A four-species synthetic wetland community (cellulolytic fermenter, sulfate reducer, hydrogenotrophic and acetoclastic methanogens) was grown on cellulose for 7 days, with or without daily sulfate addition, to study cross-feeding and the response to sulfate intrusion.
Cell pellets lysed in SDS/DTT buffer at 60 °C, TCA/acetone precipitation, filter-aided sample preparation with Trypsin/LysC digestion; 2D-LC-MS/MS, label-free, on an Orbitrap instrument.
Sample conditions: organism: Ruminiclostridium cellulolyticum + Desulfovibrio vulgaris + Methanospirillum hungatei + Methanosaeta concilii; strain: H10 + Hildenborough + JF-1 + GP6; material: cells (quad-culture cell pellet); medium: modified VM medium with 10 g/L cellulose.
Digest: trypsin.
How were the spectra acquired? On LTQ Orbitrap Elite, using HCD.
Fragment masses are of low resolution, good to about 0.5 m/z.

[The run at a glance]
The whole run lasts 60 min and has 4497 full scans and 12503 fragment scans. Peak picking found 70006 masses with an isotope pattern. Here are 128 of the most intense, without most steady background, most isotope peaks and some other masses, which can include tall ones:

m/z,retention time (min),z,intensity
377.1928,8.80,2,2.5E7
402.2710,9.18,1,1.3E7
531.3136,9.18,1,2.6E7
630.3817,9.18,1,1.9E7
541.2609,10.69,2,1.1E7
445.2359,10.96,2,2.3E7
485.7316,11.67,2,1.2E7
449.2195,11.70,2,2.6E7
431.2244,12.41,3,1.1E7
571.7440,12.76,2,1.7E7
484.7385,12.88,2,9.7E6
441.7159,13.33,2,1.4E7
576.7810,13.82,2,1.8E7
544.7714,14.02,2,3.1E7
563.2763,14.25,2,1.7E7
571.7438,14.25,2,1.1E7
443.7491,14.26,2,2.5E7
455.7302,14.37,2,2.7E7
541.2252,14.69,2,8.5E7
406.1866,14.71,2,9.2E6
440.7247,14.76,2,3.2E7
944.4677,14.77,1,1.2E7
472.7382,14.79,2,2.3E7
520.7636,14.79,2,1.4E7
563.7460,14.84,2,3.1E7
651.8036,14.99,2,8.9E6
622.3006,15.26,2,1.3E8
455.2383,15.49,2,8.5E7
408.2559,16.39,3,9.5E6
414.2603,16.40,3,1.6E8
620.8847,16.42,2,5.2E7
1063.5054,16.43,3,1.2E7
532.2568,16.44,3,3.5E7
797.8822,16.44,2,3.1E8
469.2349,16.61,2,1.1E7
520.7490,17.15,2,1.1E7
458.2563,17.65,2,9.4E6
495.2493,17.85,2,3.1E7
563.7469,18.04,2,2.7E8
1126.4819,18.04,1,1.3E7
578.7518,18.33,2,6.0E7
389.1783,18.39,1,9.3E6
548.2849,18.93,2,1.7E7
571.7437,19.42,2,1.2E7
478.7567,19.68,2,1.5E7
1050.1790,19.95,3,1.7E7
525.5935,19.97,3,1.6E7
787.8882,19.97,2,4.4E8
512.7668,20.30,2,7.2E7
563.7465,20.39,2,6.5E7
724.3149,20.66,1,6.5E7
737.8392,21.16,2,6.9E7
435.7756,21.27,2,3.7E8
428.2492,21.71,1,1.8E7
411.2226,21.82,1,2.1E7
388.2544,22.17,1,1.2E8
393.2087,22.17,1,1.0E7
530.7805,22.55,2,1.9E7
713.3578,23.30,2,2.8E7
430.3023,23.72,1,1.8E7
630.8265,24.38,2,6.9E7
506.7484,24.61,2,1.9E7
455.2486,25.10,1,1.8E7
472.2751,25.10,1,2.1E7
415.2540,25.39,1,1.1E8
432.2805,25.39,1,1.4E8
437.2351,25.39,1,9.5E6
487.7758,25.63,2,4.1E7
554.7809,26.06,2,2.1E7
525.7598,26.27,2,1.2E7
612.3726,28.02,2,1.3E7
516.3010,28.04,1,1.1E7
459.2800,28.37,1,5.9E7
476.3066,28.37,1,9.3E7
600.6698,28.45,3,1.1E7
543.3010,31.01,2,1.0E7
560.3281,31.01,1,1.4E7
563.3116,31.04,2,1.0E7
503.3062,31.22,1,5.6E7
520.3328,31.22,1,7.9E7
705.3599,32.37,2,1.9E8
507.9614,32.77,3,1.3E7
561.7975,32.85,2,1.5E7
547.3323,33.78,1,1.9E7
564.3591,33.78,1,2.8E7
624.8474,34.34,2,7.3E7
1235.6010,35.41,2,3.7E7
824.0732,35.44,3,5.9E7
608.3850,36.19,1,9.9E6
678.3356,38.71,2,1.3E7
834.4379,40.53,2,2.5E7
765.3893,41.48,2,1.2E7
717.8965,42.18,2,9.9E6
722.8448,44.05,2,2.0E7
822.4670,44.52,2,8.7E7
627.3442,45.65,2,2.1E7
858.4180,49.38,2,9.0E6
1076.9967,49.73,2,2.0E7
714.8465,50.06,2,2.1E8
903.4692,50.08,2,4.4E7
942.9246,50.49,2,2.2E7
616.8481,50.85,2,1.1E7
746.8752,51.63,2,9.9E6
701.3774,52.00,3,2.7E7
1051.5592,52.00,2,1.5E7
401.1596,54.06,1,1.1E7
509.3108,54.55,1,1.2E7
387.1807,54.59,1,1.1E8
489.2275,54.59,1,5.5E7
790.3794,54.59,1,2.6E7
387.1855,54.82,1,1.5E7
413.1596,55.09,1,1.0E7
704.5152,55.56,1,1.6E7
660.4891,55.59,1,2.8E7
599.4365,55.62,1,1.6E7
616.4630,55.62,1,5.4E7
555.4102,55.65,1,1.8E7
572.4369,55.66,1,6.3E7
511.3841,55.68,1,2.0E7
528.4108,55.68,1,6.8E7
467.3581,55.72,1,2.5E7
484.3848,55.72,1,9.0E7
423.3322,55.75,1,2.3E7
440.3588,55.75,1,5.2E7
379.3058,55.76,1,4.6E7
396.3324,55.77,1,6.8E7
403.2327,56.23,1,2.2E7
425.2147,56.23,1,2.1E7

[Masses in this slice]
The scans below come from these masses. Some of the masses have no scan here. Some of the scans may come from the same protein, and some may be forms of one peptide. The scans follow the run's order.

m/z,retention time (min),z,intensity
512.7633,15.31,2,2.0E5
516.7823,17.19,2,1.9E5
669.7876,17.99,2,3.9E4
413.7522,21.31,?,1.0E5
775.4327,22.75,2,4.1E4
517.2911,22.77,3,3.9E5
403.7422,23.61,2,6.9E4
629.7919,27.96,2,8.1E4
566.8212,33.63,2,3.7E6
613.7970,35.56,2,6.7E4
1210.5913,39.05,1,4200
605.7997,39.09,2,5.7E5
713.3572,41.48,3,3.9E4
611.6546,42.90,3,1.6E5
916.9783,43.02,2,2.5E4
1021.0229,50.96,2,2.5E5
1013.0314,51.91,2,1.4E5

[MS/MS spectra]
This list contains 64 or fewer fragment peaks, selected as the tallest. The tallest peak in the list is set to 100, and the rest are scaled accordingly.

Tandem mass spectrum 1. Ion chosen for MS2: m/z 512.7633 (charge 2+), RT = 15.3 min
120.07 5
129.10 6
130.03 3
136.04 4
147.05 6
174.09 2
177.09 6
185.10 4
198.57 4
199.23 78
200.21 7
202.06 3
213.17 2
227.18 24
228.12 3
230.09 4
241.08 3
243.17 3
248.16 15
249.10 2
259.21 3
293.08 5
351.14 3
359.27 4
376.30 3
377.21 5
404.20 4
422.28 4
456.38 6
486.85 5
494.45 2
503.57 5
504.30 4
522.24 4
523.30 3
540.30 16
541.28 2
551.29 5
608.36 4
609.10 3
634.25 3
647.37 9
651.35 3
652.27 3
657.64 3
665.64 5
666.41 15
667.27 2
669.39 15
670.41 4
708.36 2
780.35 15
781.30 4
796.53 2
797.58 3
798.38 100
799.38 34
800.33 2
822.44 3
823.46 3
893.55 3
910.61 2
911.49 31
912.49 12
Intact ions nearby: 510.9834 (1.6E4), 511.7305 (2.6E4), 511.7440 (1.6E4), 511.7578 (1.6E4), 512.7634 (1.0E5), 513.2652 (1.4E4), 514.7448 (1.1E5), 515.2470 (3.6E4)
Potential peptides:
1. IIEEYETK, probability 0.99
Protein: RsgI N-terminal anti-sigma domain-containing protein (Ccel_1740, B8I2U8)
Fragment annotation:
m/z 129.10: y1-H2O
m/z 136.04: imm. Y
m/z 147.05: y1
m/z 199.23: a2
m/z 227.18: b2
m/z 248.16: y2
m/z 359.27: y3-H2O
m/z 377.21: y3
m/z 522.24: y4-H2O
m/z 540.30: y4
m/z 541.28: y4 M+1
m/z 651.35: y5-H2O
m/z 652.27: y5-NH3
m/z 669.39: y5
m/z 670.41: y5 M+1
m/z 780.35: y6-H2O
m/z 798.38: y6
m/z 799.38: y6 M+1
m/z 911.49: y7
m/z 912.49: y7 M+1

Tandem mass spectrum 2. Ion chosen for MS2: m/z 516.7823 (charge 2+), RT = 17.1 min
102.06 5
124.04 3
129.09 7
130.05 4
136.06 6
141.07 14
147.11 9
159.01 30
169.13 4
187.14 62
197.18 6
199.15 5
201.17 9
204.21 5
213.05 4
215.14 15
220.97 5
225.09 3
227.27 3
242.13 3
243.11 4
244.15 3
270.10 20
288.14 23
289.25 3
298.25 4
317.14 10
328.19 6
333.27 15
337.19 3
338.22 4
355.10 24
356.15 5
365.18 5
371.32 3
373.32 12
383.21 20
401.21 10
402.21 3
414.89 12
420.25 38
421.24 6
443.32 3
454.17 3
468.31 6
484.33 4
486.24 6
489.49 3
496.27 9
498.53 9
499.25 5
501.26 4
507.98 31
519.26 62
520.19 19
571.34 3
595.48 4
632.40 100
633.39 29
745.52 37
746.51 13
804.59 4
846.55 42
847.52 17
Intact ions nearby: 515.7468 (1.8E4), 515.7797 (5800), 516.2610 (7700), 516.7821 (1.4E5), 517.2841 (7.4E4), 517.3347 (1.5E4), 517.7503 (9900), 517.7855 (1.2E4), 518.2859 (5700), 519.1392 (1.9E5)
Potential peptides:
1. GETLIVSGEK, probability 0.99
Protein: RNA methylase, NOL1/NOP2/sun family (Ccel_2172, B8I481)
Fragment annotation:
m/z 129.09: y1-H2O
m/z 147.11: y1
m/z 159.01: a2
m/z 169.13: b2-H2O
m/z 187.14: b2
m/z 270.10: b3-H2O
m/z 288.14: b3
m/z 333.27: y3
m/z 373.32: y7^2 or a4
m/z 383.21: b4-H2O
m/z 401.21: b4
m/z 414.89: y8-H2O^2
m/z 420.25: y4
m/z 421.24: y4 M+1
m/z 496.27: b5-H2O
m/z 501.26: y5-H2O
m/z 507.98: p-H2O^2
m/z 519.26: y5
m/z 520.19: y5 M+1
m/z 595.48: b6-H2O
m/z 632.40: y6
m/z 633.39: y6 M+1
m/z 745.52: y7
m/z 746.51: y7 M+1
m/z 846.55: y8
m/z 847.52: y8 M+1

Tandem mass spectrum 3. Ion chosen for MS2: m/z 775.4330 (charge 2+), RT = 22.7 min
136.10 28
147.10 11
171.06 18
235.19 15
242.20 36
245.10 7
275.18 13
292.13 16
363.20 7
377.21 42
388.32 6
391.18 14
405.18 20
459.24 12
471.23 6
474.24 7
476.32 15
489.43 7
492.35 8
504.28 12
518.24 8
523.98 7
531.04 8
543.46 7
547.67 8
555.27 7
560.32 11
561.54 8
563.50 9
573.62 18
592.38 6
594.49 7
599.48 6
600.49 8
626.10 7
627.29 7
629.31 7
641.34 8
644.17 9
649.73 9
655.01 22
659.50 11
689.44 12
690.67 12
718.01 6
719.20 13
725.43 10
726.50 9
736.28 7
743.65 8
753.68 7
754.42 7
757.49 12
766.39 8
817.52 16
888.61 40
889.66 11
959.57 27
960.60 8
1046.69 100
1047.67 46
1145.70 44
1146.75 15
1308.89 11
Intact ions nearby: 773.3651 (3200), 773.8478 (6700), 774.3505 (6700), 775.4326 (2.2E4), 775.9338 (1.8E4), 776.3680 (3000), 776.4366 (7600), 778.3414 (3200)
Potential peptides:
1. LGAYVSAAQEATIKK, probability 0.99
Protein: Large ribosomal subunit protein bL35 (rpmI, B8I168)
Fragment annotation:
m/z 136.10: imm. Y
m/z 147.10: y1
m/z 171.06: b2
m/z 242.20: b3
m/z 275.18: y2
m/z 377.21: a4
m/z 388.32: y3
m/z 405.18: b4
m/z 476.32: a5
m/z 489.43: y4
m/z 504.28: b5
m/z 523.98: y10^2
m/z 543.46: y5-NH3
m/z 560.32: y5
m/z 573.62: y11^2
m/z 655.01: y12^2
m/z 689.44: y6
m/z 719.20: y14^2
m/z 766.39: p-H2O^2
m/z 817.52: y7
m/z 888.61: y8
m/z 889.66: y8 M+1
m/z 959.57: y9
m/z 960.60: y9 M+1
m/z 1046.69: y10
m/z 1047.67: y10 M+1
m/z 1145.70: y11
m/z 1146.75: y11 M+1

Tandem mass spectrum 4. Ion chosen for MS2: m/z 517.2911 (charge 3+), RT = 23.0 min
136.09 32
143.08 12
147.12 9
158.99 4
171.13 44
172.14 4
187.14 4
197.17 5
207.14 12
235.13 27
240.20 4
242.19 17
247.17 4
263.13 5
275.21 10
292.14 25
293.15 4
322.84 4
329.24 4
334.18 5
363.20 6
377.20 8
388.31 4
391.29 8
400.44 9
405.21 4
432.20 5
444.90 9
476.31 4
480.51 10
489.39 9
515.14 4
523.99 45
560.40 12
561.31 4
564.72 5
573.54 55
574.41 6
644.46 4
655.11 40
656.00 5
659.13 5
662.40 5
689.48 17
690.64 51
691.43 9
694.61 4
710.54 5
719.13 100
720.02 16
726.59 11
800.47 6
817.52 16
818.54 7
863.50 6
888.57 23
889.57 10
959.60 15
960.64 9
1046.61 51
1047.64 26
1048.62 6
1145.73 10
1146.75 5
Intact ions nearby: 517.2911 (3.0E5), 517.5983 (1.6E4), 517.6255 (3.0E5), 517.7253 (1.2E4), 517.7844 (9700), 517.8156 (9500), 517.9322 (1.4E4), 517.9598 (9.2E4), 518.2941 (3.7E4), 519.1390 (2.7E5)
The same neutral mass as scan 3, in a different charge state and at about the same time. Recurring here: that scan's y8, y9, y10, y10^2, y11, y11^2, y12^2 and y14^2.
Potential peptides:
1. LGAYVSAAQEATIKK, probability 0.99
Protein: Large ribosomal subunit protein bL35 (rpmI, B8I168)
Fragment annotation:
m/z 136.09: imm. Y
m/z 143.08: a2
m/z 147.12: y1
m/z 171.13: b2
m/z 242.19: b3
m/z 275.21: y2
m/z 322.84: b7-H2O^2
m/z 388.31: y3
m/z 400.44: y7-H2O^2
m/z 405.21: b4
m/z 444.90: y8^2
m/z 476.31: a5
m/z 480.51: y9^2
m/z 489.39: y4
m/z 523.99: y10^2
m/z 560.40: y5
m/z 561.31: y5 M+1
m/z 573.54: y11^2
m/z 644.46: b7-H2O
m/z 655.11: y12^2
m/z 662.40: b7
m/z 689.48: y6
m/z 690.64: y13^2
m/z 719.13: y14^2
m/z 800.47: y7-NH3
m/z 817.52: y7
m/z 818.54: y7 M+1
m/z 888.57: y8
m/z 889.57: y8 M+1
m/z 959.60: y9
m/z 960.64: y9 M+1
m/z 1046.61: y10
m/z 1047.64: y10 M+1
m/z 1145.73: y11
m/z 1146.75: y11 M+1

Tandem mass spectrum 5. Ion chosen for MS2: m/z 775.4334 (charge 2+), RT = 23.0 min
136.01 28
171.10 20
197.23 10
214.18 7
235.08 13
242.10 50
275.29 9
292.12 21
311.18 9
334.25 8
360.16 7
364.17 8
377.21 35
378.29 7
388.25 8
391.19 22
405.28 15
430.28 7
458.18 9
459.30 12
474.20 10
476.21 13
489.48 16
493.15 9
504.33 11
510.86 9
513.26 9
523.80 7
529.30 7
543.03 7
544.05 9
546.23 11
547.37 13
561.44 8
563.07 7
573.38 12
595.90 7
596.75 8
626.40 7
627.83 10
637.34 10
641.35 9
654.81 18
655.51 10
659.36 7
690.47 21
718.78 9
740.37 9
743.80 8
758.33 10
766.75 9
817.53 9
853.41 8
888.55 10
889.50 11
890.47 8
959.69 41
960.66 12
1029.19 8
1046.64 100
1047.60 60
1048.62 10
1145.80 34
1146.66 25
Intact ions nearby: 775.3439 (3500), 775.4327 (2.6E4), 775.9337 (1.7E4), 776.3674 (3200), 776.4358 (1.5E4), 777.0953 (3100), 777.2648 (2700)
The same neutral mass as scan 4, at another charge and at about the same time. The peaks in common include scan 4's y4, y7, y8, y9, y10, y10^2, y11 and y13^2.
Potential peptides:
1. LGAYVSAAQEATIKK, probability 0.99
Protein: Large ribosomal subunit protein bL35 (rpmI, B8I168)
Fragment annotation:
m/z 136.01: imm. Y
m/z 171.10: b2
m/z 214.18: a3
m/z 242.10: b3
m/z 275.29: y2
m/z 377.21: a4
m/z 405.28: b4
m/z 476.21: a5
m/z 489.48: y4
m/z 504.33: b5
m/z 523.80: y10^2
m/z 573.38: b6-H2O or y11^2
m/z 690.47: y13^2
m/z 766.75: p-H2O^2
m/z 817.53: y7
m/z 888.55: y8
m/z 959.69: y9
m/z 960.66: y9 M+1
m/z 1046.64: y10
m/z 1047.60: y10 M+1
m/z 1145.80: y11
m/z 1146.66: y11 M+1

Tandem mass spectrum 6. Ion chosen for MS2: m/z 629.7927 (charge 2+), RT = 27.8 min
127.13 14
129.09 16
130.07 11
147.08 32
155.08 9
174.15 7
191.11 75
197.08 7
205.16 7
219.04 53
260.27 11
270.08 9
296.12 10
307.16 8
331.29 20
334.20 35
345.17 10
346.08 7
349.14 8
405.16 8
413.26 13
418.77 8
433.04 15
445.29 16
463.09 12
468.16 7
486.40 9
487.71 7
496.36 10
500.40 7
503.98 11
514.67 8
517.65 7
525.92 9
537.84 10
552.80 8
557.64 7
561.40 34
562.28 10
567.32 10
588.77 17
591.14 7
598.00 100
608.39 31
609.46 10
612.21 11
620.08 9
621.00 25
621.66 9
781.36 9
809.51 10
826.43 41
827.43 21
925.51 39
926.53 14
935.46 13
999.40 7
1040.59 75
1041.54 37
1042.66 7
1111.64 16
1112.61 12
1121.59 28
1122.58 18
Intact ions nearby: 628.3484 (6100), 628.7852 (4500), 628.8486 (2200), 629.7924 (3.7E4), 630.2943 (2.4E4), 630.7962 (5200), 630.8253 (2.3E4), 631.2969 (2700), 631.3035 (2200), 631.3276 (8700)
Potential peptides:
1. M[+15.9949]ADVW[+31.9898]YNAIK, probability 0.90
Protein: cellulase (Ccel_2395, B8I5J2)
Fragment annotation:
m/z 129.09: y1-H2O
m/z 147.08: y1
m/z 191.11: a2
m/z 219.04: b2
m/z 260.27: y2
m/z 331.29: y3
m/z 334.20: b3
m/z 405.16: a4
m/z 433.04: b4
m/z 445.29: y4
m/z 608.39: y5
m/z 609.46: y5 M+1
m/z 621.00: p-H2O^2
m/z 809.51: y6-NH3
m/z 826.43: y6
m/z 827.43: y6 M+1
m/z 925.51: y7
m/z 926.53: y7 M+1
m/z 999.40: b8
m/z 1040.59: y8
m/z 1041.54: y8 M+1
m/z 1111.64: y9

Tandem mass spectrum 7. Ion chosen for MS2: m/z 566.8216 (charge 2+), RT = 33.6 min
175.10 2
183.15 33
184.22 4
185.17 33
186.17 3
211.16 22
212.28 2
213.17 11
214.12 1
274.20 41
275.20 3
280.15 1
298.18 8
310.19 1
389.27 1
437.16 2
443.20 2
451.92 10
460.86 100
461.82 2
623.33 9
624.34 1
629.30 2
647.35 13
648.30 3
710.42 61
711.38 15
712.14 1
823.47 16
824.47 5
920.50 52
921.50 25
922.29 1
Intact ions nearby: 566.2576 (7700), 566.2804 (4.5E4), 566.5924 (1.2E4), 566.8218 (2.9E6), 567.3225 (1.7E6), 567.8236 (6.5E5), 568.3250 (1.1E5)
Potential peptides:
1. VIPLSYADVR, probability 0.99
Protein: cellulase (Ccel_2395, B8I5J2)
Fragment annotation:
m/z 175.10: y1
m/z 185.17: a2
m/z 213.17: b2
m/z 274.20: y2
m/z 310.19: b3
m/z 389.27: y3
m/z 451.92: y8-H2O^2
m/z 460.86: y8^2
m/z 623.33: y5
m/z 624.34: y5 M+1
m/z 710.42: y6
m/z 711.38: y6 M+1
m/z 823.47: y7
m/z 824.47: y7 M+1
m/z 920.50: y8
m/z 921.50: y8 M+1

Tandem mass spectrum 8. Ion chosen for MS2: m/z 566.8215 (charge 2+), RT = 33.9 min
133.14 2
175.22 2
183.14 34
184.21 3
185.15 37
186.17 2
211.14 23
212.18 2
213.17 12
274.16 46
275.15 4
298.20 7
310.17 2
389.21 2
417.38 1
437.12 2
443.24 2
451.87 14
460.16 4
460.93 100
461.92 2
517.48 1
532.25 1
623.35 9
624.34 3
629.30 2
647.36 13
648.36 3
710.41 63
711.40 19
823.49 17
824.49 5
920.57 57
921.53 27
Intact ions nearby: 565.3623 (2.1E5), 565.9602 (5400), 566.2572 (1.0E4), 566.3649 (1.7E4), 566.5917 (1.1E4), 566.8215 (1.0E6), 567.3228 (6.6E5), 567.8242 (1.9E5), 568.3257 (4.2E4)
The same precursor as scan 7 and at about the same time. The peaks in common include that scan's y1, y2, y3, y5, y6, y7, y8 and y8^2.
Potential peptides:
1. VIPLSYADVR, probability 0.99
Protein: cellulase (Ccel_2395, B8I5J2)
Fragment annotation:
m/z 175.22: y1
m/z 185.15: a2
m/z 213.17: b2
m/z 274.16: y2
m/z 389.21: y3
m/z 451.87: y8-H2O^2
m/z 460.16: y4
m/z 460.93: y8^2
m/z 623.35: y5
m/z 624.34: y5 M+1
m/z 710.41: y6
m/z 711.40: y6 M+1
m/z 823.49: y7
m/z 824.49: y7 M+1
m/z 920.57: y8
m/z 921.53: y8 M+1

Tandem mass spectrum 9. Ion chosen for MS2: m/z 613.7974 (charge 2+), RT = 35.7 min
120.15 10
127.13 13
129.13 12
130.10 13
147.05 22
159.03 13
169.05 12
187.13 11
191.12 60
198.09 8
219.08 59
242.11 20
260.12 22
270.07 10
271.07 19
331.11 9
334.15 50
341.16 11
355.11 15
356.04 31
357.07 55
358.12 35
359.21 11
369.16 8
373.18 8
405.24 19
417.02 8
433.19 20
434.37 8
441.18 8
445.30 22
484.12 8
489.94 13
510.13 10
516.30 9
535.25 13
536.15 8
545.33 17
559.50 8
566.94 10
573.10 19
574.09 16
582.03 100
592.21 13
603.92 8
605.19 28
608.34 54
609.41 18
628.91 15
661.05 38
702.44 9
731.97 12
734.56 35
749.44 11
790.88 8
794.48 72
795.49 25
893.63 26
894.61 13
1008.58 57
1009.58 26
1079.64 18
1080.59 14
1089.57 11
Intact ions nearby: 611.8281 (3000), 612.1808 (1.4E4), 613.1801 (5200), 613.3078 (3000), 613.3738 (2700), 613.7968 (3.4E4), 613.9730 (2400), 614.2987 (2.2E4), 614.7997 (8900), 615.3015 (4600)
Compared with scan 6, this peptide measures about 31.99 Da lighter. Shared peaks include that scan's b2, b3, b4, y1, y2, y4 and y5. Moved by the same mass: scan 6's y6 to 794.48, y7 to 893.63, y8 to 1008.58, y9 to 1079.64.
Potential peptides:
1. M[+15.9949]ADVWYNAIK, probability 0.99
Protein: cellulase (Ccel_2395, B8I5J2)
Fragment annotation:
m/z 120.15: a1
m/z 129.13: y1-H2O
m/z 130.10: y1-NH3
m/z 147.05: y1
m/z 159.03: imm. W
m/z 191.12: a2
m/z 219.08: b2
m/z 242.11: y2-H2O
m/z 260.12: y2
m/z 334.15: b3
m/z 405.24: a4
m/z 433.19: b4
m/z 434.37: b4 M+1
m/z 445.30: y4
m/z 608.34: y5
m/z 609.41: y5 M+1
m/z 794.48: y6
m/z 795.49: y6 M+1
m/z 893.63: y7
m/z 894.61: y7 M+1
m/z 1008.58: y8
m/z 1009.58: y8 M+1
m/z 1079.64: y9

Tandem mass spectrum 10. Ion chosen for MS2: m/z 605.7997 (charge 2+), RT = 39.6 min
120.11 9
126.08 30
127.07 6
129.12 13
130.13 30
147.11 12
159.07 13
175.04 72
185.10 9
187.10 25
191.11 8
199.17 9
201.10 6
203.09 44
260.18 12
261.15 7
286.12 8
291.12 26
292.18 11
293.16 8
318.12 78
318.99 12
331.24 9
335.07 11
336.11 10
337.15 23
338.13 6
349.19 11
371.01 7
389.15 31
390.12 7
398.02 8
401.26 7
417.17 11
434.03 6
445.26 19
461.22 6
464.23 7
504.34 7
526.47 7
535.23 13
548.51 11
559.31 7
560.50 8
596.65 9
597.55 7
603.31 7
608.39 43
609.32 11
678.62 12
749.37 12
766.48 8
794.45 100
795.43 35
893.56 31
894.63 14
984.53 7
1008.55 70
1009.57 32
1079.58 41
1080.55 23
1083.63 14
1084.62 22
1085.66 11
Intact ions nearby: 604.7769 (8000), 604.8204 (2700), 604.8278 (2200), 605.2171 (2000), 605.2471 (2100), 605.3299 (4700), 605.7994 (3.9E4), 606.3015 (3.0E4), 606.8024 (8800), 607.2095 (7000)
Compared with scan 9, the neutral mass is about 16.00 Da lighter. The peaks in common include scan 9's y1, y2, y4, y5, y6, y7, y8 and y9. Moved by the same mass: scan 9's b2 to 203.09, b3 to 318.12, b4 to 417.17.
Potential peptides:
1. MADVWYNAIK, probability 0.99
Protein: cellulase (Ccel_2395, B8I5J2)
Fragment annotation:
m/z 129.12: y1-H2O
m/z 130.13: y1-NH3
m/z 147.11: y1
m/z 159.07: imm. W
m/z 175.04: a2
m/z 185.10: b2-H2O
m/z 203.09: b2
m/z 260.18: y2
m/z 318.12: b3
m/z 331.24: y3
m/z 398.02: y6^2
m/z 417.17: b4
m/z 445.26: y4
m/z 596.65: p-H2O^2
m/z 603.31: b5
m/z 608.39: y5
m/z 609.32: y5 M+1
m/z 766.48: b6
m/z 794.45: y6
m/z 795.43: y6 M+1
m/z 893.56: y7
m/z 894.63: y7 M+1
m/z 1008.55: y8
m/z 1009.57: y8 M+1
m/z 1079.58: y9
m/z 1080.55: y9 M+1

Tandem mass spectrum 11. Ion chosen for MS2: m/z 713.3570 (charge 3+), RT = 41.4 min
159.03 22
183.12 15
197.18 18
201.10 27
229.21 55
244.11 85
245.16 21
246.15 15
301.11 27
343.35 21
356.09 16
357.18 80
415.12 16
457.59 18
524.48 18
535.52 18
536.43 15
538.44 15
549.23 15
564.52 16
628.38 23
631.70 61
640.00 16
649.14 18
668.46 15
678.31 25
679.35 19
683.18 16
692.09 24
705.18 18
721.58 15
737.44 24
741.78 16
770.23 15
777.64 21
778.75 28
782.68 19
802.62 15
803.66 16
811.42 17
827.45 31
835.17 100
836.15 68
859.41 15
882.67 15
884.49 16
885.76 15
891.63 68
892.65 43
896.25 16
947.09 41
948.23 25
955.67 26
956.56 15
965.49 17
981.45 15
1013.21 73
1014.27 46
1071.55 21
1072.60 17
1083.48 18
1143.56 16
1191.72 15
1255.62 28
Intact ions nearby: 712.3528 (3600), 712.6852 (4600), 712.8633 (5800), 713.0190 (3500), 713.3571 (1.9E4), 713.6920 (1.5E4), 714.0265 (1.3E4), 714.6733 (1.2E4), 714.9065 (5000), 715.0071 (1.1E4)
Potential peptides:
1. IDQIDANINAWM[+15.9949]TTYKPK, probability 0.99
Protein: cellulase (Ccel_2395, B8I5J2)
Fragment annotation:
m/z 159.03: imm. W
m/z 201.10: a2
m/z 229.21: b2
m/z 244.11: y2
m/z 357.18: b3
m/z 737.44: y6
m/z 741.78: y12^2
m/z 770.23: b7
m/z 777.64: y13^2
m/z 802.62: b14^2
m/z 835.17: y14^2
m/z 884.49: y7
m/z 891.63: y15^2
m/z 955.67: y16^2
m/z 1013.21: y17^2
m/z 1255.62: y10

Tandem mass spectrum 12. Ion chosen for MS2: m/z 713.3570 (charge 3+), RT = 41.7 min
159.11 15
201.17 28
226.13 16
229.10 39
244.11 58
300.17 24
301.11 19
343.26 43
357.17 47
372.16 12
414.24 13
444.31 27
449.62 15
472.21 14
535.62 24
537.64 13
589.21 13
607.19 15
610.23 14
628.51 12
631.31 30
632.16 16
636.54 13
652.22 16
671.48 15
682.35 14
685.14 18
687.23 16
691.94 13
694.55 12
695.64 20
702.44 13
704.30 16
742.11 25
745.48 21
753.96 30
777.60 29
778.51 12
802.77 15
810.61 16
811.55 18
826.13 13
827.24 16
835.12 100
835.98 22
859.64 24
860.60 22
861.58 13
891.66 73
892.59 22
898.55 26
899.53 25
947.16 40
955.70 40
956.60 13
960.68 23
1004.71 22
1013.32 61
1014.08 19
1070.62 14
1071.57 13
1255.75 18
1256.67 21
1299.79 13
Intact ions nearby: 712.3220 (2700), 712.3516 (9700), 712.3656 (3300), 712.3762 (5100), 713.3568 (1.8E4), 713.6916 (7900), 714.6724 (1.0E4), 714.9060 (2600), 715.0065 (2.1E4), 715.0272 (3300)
The same precursor as scan 11 and at about the same time. Recurring here: that scan's y2, y10, y12^2, y13^2, y14^2, y15^2, y16^2 and y17^2.
Potential peptides:
1. IDQIDANINAWM[+15.9949]TTYKPK, probability 0.99
Protein: cellulase (Ccel_2395, B8I5J2)
Fragment annotation:
m/z 159.11: imm. W
m/z 201.17: a2
m/z 226.13: y2-H2O
m/z 229.10: b2
m/z 244.11: y2
m/z 357.17: b3
m/z 372.16: y3
m/z 628.51: y10^2
m/z 636.54: y5
m/z 685.14: y11^2
m/z 742.11: y12^2
m/z 777.60: y13^2
m/z 802.77: b14^2
m/z 835.12: y14^2
m/z 891.66: y15^2
m/z 955.70: y16^2
m/z 1013.32: y17^2
m/z 1070.62: y8
m/z 1255.75: y10

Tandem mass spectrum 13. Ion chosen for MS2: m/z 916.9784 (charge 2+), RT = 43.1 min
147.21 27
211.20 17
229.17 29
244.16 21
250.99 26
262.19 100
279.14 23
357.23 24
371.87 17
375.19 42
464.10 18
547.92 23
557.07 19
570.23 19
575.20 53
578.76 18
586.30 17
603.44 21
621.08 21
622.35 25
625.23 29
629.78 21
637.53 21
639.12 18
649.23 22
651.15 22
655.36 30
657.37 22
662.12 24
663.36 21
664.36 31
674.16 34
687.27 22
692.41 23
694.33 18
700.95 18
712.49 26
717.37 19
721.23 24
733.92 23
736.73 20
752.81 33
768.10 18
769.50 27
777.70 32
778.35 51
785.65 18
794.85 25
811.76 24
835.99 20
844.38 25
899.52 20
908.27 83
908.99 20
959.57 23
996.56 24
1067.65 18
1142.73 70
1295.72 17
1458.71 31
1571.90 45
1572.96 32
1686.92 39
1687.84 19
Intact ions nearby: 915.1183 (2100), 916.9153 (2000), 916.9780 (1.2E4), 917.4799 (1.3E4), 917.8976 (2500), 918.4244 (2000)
Potential peptides:
1. YDLNNAPNRLSSLIDK, probability 0.99
Protein: cellulase (Ccel_2395, B8I5J2)
Fragment annotation:
m/z 147.21: y1
m/z 244.16: y2-H2O
m/z 262.19: y2
m/z 279.14: b2
m/z 357.23: y3-H2O
m/z 375.19: y3
m/z 575.20: y5
m/z 603.44: b5-NH3
m/z 664.36: y12^2
m/z 712.49: y13-H2O^2
m/z 778.35: y14^2
m/z 908.27: p-H2O^2
m/z 1142.73: y10
m/z 1458.71: b13
m/z 1571.90: b14
m/z 1572.96: b14 M+1
m/z 1686.92: b15
m/z 1687.84: b15 M+1

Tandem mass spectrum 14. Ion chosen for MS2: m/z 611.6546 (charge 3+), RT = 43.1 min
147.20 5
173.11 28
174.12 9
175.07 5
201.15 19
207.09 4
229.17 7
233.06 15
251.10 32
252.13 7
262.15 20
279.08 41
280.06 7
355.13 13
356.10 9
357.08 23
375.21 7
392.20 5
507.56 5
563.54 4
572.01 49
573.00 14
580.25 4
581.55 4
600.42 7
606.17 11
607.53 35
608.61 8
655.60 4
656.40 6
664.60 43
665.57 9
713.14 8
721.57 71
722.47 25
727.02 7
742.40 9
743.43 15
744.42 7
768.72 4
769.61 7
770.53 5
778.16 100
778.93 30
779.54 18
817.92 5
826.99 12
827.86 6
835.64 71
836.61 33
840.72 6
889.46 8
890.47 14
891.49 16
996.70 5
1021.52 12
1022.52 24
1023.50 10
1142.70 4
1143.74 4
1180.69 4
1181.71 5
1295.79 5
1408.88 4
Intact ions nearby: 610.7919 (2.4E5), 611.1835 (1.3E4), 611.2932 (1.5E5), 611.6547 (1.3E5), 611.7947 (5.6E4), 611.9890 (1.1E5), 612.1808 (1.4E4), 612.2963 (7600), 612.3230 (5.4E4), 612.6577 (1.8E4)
The same neutral mass as scan 13, at another charge and at about the same time. Recurring here: scan 13's b2, y1, y2, y3, y10, y12^2 and y14^2.
Potential peptides:
1. YDLNNAPNRLSSLIDK, probability 0.99
Protein: cellulase (Ccel_2395, B8I5J2)
Fragment annotation:
m/z 147.20: y1
m/z 251.10: a2
m/z 262.15: y2
m/z 279.08: b2
m/z 357.08: y3-H2O
m/z 375.21: y3
m/z 392.20: b3
m/z 572.01: y10^2
m/z 607.53: y11^2
m/z 655.60: y12-H2O^2
m/z 664.60: y12^2
m/z 721.57: y13^2
m/z 778.16: y14^2
m/z 835.64: y15^2
m/z 1142.70: y10

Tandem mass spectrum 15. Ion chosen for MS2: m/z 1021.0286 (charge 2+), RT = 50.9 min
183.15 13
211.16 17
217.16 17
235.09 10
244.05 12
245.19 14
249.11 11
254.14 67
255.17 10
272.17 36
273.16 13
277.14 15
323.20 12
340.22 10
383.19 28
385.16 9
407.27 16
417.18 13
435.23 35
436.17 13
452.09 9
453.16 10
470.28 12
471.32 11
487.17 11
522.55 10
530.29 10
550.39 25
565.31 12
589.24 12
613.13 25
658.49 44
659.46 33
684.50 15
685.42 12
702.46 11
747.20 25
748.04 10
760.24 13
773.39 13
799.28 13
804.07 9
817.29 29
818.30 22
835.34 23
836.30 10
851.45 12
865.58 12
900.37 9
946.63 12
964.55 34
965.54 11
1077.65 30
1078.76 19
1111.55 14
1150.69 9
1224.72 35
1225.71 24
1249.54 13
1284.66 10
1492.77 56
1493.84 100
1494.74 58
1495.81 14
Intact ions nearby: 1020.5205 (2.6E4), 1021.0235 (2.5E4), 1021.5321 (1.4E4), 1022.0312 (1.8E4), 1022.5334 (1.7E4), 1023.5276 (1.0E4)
Potential peptides:
1. IPPQNITTVIM[+15.9949]PLGDSITD, probability 0.99
Protein: cellulase (Ccel_2395, B8I5J2)
Fragment annotation:
m/z 183.15: a2
m/z 211.16: b2
m/z 217.16: y2-H2O
m/z 235.09: y2
m/z 417.18: y4-H2O
m/z 435.23: y4
m/z 436.17: y4 M+1
m/z 550.39: b5 or y5
m/z 589.24: y6-H2O
m/z 702.46: y7-H2O
m/z 817.29: y8
m/z 865.58: b8
m/z 946.63: b9-H2O
m/z 964.55: y9 or b9
m/z 1077.65: b10 or y10
m/z 1224.72: b11
m/z 1225.71: b11 M+1

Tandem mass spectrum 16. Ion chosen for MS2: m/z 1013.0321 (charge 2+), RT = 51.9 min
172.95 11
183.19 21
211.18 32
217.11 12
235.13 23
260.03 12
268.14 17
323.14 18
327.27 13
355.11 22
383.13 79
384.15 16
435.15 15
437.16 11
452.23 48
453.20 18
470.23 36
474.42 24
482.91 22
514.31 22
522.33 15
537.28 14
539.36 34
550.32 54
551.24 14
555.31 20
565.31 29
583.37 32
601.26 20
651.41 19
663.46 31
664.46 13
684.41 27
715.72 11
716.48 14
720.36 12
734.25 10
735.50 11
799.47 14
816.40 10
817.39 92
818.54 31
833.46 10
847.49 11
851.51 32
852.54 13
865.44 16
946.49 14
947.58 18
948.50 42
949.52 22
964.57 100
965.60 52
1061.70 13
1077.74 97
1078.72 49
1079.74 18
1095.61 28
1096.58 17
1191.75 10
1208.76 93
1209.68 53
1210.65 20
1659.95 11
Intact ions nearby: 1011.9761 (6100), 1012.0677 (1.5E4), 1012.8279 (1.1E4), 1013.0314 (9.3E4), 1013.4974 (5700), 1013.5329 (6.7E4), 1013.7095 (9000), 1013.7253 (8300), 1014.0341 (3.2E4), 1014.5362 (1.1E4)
Against scan 15, this peptide measures about 15.99 Da lighter. The peaks in common include scan 15's b2, b8, y2, y4 and y8. Shifted by that mass: scan 15's b11 to 1208.76.
Potential peptides:
1. IPPQNITTVIMPLGDSITD, probability 0.99
Protein: cellulase (Ccel_2395, B8I5J2)
Fragment annotation:
m/z 183.19: a2
m/z 211.18: b2
m/z 217.11: y2-H2O
m/z 235.13: y2
m/z 435.15: y4
m/z 522.33: a5
m/z 550.32: y5 or b5
m/z 663.46: b6
m/z 664.46: b6 M+1
m/z 720.36: y7
m/z 799.47: y8-H2O
m/z 817.39: y8
m/z 818.54: y8 M+1
m/z 847.49: b8-H2O
m/z 865.44: b8
m/z 946.49: b9-H2O
m/z 947.58: b9-NH3
m/z 948.50: y9
m/z 949.52: y9 M+1
m/z 964.57: b9
m/z 965.60: b9 M+1
m/z 1061.70: y10
m/z 1077.74: b10
m/z 1078.72: b10 M+1
m/z 1191.75: b11-NH3
m/z 1208.76: b11
m/z 1209.68: b11 M+1
m/z 1659.95: b16-H2O

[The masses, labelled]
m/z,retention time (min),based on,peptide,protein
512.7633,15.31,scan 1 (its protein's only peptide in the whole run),IIEEYETK,RsgI N-terminal anti-sigma domain-containing protein (B8I2U8) (rests on one peptide)
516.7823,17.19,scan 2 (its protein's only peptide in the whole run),GETLIVSGEK,"RNA methylase, NOL1/NOP2/sun family (B8I481) (rests on one peptide)"
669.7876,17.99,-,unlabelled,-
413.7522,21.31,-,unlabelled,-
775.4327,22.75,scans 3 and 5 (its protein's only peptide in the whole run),LGAYVSAAQEATIKK,rpmI (rests on one peptide)
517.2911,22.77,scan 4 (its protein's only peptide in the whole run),LGAYVSAAQEATIKK,rpmI (rests on one peptide)
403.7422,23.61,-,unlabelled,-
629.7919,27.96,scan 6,M[+15.9949]ADVW[+31.9898]YNAIK,cellulase (B8I5J2)
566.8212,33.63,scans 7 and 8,VIPLSYADVR,cellulase (B8I5J2)
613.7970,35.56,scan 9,M[+15.9949]ADVWYNAIK,cellulase (B8I5J2)
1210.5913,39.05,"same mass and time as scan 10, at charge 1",MADVWYNAIK,cellulase (B8I5J2)
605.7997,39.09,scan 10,MADVWYNAIK,cellulase (B8I5J2)
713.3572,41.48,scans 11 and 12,IDQIDANINAWM[+15.9949]TTYKPK,cellulase (B8I5J2)
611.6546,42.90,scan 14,YDLNNAPNRLSSLIDK,cellulase (B8I5J2)
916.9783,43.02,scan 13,YDLNNAPNRLSSLIDK,cellulase (B8I5J2)
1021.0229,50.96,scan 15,IPPQNITTVIM[+15.9949]PLGDSITD,cellulase (B8I5J2)
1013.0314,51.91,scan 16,IPPQNITTVIMPLGDSITD,cellulase (B8I5J2)

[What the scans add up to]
- Scans 6, 7, 8, 9, 10, 11, 12, 13, 14, 15 and 16: 5 peptides of cellulase (Ccel_2395, B8I5J2). These scans cover residues 110-128, 177-194, 209-224, 240-249 and 297-306 of its 311 residues.